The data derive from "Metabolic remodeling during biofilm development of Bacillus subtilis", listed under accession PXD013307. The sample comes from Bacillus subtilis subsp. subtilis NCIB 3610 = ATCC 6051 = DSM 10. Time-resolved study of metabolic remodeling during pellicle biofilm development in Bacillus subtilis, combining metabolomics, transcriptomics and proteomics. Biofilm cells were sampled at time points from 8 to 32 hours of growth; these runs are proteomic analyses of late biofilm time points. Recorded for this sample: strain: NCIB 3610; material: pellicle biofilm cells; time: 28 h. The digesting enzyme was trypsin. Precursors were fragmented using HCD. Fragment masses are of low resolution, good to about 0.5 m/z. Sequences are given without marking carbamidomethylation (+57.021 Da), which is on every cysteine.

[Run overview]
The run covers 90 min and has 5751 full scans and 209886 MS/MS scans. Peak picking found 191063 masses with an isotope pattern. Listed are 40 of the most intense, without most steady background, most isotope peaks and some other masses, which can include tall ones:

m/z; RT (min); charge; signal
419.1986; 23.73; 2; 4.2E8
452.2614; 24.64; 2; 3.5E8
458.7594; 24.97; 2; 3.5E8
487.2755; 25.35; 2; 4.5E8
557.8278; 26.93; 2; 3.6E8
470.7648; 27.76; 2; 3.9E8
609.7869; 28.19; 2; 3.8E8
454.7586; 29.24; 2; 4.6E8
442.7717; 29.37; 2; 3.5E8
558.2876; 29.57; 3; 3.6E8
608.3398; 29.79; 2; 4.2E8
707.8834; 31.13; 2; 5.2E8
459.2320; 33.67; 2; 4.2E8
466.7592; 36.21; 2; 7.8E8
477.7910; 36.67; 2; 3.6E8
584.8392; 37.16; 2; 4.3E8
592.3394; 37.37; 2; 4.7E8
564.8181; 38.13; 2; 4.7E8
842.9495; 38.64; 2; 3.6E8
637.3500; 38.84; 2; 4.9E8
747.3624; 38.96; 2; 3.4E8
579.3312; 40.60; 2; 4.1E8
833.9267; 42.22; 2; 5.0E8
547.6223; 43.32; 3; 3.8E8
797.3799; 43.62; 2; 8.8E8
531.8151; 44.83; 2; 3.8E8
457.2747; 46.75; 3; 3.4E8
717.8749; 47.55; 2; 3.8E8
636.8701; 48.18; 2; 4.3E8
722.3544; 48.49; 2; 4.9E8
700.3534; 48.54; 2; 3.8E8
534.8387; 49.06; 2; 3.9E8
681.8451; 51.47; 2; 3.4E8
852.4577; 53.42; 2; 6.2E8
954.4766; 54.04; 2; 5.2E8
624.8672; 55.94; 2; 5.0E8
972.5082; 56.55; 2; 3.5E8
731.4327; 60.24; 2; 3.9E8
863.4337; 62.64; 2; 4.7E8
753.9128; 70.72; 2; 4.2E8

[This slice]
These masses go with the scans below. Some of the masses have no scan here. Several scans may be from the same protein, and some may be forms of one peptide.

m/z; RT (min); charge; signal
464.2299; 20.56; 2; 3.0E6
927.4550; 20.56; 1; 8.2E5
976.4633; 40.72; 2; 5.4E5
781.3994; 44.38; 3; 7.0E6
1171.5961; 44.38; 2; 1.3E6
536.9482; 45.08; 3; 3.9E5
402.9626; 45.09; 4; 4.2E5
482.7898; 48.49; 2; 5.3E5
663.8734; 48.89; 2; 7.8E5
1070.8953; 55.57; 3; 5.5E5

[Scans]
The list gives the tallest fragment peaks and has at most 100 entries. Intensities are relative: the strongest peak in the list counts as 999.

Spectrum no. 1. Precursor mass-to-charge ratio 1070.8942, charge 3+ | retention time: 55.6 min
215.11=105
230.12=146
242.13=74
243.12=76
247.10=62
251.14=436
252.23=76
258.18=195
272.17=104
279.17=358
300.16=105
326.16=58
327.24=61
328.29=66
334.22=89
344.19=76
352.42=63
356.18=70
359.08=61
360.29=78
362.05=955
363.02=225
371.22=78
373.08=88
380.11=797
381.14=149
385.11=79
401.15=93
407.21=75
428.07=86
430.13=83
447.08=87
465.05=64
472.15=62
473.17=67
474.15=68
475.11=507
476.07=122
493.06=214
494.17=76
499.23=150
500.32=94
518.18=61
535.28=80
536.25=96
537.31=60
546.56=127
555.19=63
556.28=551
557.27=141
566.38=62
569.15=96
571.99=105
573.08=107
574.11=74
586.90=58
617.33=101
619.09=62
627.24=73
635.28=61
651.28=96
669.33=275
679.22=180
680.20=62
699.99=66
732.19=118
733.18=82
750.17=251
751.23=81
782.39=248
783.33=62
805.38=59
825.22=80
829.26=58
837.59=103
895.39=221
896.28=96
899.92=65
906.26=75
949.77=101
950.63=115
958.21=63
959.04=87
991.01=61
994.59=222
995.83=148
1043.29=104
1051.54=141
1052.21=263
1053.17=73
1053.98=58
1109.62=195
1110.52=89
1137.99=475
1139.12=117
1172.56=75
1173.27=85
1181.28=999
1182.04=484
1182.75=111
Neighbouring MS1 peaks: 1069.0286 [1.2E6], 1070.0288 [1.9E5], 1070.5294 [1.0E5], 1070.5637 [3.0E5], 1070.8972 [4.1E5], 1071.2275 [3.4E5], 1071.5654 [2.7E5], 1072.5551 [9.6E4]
Peaks accounted for:
499.23	y4
556.28	y5
669.33	y6
782.39	y7
895.39	y8
994.59	y9
1109.62	y10
1051.54	y19^2
1137.99	y21^2
1181.28	y22^2
380.11	b3
493.06	b4
679.22	b5
750.17	b6
385.11	y3-17
362.05	b3-18
475.11	b4-18
732.19	b6-18
251.14	a2
651.28	y6-18 or a5
837.59	y15^2 or b15^2
363.02	b3-18+i
381.14	b3+i
476.07	b4-18+i
494.17	b4+i
557.27	y5+i
680.20	b5+i
751.23	b6+i
783.33	y7+i
896.28	y8+i
1110.52	y10+i
Assignment: DYTIWAVSGDSVQNHIDKADVLLLGPQVR selected as M+1 (prob. 0.75); else DYTIWAVSGDSVQN[Deamidated]HIDKADVLLLGPQVR (prob. 0.10)
Protein: Lichenan-specific phosphotransferase enzyme IIB component (licB, P46318)

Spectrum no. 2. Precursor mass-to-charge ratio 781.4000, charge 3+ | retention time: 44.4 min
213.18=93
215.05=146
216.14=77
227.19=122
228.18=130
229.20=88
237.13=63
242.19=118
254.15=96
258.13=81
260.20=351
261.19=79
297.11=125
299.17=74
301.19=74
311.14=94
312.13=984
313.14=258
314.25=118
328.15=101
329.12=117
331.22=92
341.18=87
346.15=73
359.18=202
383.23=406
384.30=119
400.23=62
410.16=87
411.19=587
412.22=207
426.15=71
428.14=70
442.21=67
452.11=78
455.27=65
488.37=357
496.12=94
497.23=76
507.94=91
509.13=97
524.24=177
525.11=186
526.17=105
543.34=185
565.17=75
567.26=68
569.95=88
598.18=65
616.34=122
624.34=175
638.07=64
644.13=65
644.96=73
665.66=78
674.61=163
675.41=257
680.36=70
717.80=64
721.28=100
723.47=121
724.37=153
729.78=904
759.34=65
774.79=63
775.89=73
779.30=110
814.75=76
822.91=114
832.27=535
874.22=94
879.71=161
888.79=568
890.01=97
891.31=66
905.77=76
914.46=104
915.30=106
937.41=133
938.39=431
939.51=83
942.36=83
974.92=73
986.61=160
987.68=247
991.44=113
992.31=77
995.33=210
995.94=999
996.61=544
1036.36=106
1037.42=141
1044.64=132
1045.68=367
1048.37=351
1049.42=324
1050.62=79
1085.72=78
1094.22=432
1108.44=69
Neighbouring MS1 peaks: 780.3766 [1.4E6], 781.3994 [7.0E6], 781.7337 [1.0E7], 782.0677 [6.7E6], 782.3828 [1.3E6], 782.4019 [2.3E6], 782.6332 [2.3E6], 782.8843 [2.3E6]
Peaks accounted for:
260.20	y2
359.18	y3
488.37	y4
616.34	y6
991.44	y9
1048.37	y10
724.37	y13^2
774.79	y14^2
832.27	y15^2
888.79	y16^2
938.39	y17^2
995.94	y18^2
729.78	y20^3
254.15	b3
567.26	b6
680.36	b7
242.19	y2-18
992.31	y9+i
Assignment: GVPVDVINTVHYGTCNGAEVLK (prob. 0.99)
Protein: Lichenan-specific phosphotransferase enzyme IIB component (licB, P46318)

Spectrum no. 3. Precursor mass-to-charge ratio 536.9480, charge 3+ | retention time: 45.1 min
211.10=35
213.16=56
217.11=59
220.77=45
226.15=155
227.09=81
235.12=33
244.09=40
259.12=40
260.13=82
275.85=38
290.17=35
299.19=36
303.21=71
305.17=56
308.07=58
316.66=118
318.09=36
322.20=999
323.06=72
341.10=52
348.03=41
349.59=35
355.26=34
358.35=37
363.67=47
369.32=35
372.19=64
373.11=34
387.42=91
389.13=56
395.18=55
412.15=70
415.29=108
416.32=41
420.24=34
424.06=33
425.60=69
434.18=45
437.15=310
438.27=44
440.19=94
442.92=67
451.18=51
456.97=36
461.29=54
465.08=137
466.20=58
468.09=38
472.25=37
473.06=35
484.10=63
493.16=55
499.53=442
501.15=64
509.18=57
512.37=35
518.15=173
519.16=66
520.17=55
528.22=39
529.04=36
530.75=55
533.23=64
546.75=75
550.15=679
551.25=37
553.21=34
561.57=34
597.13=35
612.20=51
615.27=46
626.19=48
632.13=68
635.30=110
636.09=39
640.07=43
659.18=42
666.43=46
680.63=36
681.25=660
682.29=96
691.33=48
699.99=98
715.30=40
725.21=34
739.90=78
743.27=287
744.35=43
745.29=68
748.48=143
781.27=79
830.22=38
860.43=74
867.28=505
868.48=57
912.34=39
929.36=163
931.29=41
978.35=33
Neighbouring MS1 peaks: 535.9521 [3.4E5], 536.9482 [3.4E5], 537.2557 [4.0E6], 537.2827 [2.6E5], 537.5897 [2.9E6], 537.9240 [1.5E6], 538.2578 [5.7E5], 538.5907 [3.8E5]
Peaks accounted for:
303.21	y3
440.19	y4
666.43	y6
465.08	y8^2
635.30	y11^2
699.99	y12^2
748.48	y13^2
499.53	y13^3
211.10	b2
681.25	b6
322.20	b3-18
Assignment: LPEFGHFDLLHGAR (prob. 0.99)
Protein: Uncharacterized protein YprB (yprB, P50837)

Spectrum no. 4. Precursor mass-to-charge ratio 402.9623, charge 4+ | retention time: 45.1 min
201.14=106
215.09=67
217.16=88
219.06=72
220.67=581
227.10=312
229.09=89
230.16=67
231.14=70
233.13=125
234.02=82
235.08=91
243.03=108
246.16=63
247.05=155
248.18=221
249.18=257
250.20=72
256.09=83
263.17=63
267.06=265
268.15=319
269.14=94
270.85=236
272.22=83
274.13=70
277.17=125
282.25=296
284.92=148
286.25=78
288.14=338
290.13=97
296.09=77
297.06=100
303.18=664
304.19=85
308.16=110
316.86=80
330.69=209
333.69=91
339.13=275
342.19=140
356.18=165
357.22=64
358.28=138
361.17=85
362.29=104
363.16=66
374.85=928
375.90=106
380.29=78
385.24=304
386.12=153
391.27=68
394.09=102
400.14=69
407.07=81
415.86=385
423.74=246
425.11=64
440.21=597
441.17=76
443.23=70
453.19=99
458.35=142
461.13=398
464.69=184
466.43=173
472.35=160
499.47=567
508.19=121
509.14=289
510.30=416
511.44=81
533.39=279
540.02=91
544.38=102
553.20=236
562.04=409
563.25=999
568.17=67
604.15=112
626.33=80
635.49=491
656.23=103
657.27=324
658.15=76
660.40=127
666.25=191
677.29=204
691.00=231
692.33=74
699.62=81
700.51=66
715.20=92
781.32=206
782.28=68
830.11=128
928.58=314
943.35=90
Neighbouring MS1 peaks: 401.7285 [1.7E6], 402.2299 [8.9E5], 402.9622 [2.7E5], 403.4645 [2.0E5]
The same neutral mass as scan 3, at another charge and at about the same time. Shared peaks include scan 3's y3, y4, y6, y8^2, y11^2 and y13^3.
Peaks accounted for:
246.16	y2
303.18	y3
440.21	y4
220.67	y4^2
553.20	y5
666.25	y6
781.32	y7
391.27	y7^2
928.58	y8
464.69	y8^2
533.39	y9^2
562.04	y10^2
635.49	y11^2
499.47	y13^3
544.38	b5
943.35	b8
472.35	b8^2
286.25	y3-17
441.17	y4+i
782.28	y7+i
Assignment: LPEFGHFDLLHGAR (prob. 0.99)
Protein: Uncharacterized protein YprB (yprB, P50837)

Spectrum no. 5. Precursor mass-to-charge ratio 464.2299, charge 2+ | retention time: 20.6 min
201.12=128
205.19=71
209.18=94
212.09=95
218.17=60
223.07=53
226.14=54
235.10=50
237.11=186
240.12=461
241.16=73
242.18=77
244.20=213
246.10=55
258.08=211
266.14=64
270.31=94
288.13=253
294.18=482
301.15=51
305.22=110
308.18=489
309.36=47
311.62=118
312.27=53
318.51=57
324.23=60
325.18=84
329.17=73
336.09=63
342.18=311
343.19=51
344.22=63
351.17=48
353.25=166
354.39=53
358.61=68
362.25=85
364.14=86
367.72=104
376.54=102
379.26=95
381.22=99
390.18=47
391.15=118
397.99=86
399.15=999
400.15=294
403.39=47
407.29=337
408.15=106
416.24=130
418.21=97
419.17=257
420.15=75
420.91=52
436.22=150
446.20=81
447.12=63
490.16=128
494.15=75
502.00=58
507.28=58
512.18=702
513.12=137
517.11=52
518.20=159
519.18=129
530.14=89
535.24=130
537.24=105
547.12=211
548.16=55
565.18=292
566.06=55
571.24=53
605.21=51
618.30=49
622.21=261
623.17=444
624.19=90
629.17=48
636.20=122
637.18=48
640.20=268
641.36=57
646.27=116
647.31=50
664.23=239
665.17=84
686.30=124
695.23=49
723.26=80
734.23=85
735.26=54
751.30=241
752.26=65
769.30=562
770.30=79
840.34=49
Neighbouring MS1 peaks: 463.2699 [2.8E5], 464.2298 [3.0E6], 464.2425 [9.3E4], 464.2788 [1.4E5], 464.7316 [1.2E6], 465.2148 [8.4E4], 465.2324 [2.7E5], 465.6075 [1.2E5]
Peaks accounted for:
205.19	y2
342.18	y3
399.15	y4
512.18	y5
640.20	y6
769.30	y7
840.34	y8
288.13	b3
416.24	b4
723.26	b7
494.15	y5-18
400.15	y4+i
513.12	y5+i
641.36	y6+i
770.30	y7+i
Assignment: SAEQLGHVS (prob. 0.99)
Protein: Lichenan-specific phosphotransferase enzyme IIB component (licB, P46318)

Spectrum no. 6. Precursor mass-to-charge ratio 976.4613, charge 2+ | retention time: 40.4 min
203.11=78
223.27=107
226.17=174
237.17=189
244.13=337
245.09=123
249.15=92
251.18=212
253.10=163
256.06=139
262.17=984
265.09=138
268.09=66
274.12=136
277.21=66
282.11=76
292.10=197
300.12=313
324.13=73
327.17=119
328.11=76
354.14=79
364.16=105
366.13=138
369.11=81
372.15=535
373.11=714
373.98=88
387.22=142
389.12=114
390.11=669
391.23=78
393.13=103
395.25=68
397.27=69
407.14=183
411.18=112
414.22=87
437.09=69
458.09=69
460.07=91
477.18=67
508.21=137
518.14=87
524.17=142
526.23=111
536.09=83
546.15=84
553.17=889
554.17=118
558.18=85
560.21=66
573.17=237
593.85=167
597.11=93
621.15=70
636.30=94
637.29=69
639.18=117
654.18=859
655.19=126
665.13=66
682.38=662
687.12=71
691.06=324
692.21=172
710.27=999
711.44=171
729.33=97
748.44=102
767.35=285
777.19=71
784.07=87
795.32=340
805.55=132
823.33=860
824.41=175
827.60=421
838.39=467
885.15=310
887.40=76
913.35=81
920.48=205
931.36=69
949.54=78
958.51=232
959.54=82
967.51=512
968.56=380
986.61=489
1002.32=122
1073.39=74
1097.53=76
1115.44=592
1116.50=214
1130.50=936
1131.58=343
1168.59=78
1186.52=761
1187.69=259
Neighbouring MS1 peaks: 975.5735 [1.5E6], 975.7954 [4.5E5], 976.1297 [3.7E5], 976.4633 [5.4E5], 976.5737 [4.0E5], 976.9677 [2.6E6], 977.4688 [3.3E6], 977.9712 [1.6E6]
Peaks accounted for: none
Assignment: unidentified

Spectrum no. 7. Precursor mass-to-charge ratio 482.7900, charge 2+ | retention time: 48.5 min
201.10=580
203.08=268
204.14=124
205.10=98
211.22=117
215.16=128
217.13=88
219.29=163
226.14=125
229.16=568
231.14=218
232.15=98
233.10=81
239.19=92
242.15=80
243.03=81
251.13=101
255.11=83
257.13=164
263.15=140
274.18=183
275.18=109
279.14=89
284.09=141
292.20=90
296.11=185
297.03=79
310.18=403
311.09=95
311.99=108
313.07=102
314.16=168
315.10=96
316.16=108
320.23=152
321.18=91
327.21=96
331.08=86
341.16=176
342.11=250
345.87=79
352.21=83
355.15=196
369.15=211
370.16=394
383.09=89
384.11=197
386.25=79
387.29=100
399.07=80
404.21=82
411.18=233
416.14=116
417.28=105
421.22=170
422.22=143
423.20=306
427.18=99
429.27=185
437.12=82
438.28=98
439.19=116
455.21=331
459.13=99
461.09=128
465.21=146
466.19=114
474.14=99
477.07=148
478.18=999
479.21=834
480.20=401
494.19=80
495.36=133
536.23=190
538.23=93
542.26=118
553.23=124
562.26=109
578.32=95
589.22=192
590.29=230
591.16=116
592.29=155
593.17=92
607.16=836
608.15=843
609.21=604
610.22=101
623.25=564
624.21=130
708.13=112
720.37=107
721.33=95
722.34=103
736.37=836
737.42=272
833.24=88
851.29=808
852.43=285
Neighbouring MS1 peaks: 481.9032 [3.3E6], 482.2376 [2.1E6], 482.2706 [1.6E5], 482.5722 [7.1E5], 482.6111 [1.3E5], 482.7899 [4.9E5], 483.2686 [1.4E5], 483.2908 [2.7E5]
Peaks accounted for:
310.18	y2
423.20	y3
536.23	y4
623.25	y5
736.37	y6
851.29	y7
229.16	b2
342.11	b3
542.26	b5
411.18	b4-18
201.10	a2
314.16	a3
624.21	y5+i
737.42	y6+i
852.43	y7+i
Assignment: LDLSLLYK (prob. 0.99)
Protein: Uncharacterized protein YprB (yprB, P50837)

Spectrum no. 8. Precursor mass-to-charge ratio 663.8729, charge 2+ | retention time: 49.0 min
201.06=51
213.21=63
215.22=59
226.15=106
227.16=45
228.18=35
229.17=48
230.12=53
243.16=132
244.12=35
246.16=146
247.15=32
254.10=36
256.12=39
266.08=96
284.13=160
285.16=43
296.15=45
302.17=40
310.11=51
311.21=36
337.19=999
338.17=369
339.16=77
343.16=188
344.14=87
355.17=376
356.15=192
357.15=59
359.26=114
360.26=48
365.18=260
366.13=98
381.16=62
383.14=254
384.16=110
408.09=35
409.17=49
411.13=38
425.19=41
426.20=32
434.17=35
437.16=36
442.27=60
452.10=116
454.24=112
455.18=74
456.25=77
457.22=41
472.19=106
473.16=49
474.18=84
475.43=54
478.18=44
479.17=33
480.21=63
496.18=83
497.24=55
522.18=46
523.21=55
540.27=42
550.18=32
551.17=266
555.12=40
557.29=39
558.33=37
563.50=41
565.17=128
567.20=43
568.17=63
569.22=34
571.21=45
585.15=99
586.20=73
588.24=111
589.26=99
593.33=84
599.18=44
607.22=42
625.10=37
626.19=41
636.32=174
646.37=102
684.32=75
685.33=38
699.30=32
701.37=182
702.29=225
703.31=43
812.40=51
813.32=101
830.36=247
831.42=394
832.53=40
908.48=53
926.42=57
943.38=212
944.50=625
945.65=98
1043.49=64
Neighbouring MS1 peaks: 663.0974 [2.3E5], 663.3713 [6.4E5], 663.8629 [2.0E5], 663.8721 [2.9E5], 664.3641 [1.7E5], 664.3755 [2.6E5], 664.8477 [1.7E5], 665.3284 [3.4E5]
Peaks accounted for: none
Assignment: unidentified

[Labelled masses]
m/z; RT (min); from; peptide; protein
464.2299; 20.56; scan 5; SAEQLGHVS; licB
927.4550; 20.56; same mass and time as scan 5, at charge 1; SAEQLGHVS; licB
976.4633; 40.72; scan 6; unlabelled; -
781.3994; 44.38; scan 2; GVPVDVINTVHYGTCNGAEVLK; licB
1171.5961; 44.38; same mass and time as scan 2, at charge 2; GVPVDVINTVHYGTCNGAEVLK; licB
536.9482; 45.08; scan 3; LPEFGHFDLLHGAR; yprB
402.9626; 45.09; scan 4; LPEFGHFDLLHGAR; yprB
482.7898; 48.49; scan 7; LDLSLLYK; yprB
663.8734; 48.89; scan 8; unlabelled; -
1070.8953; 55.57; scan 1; DYTIWAVSGDSVQNHIDKADVLLLGPQVR selected as M+1 (modification uncertain); licB

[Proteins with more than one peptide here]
- Scans 1, 2 and 5: 3 peptides of Lichenan-specific phosphotransferase enzyme IIB component (licB, P46318). These scans cover residues 30-58 and 72-102 of its 102 residues.
- Scans 3, 4 and 7: 2 peptides of Uncharacterized protein YprB (yprB, P50837). These scans cover residues 190-203 and 326-333 of its 413 residues.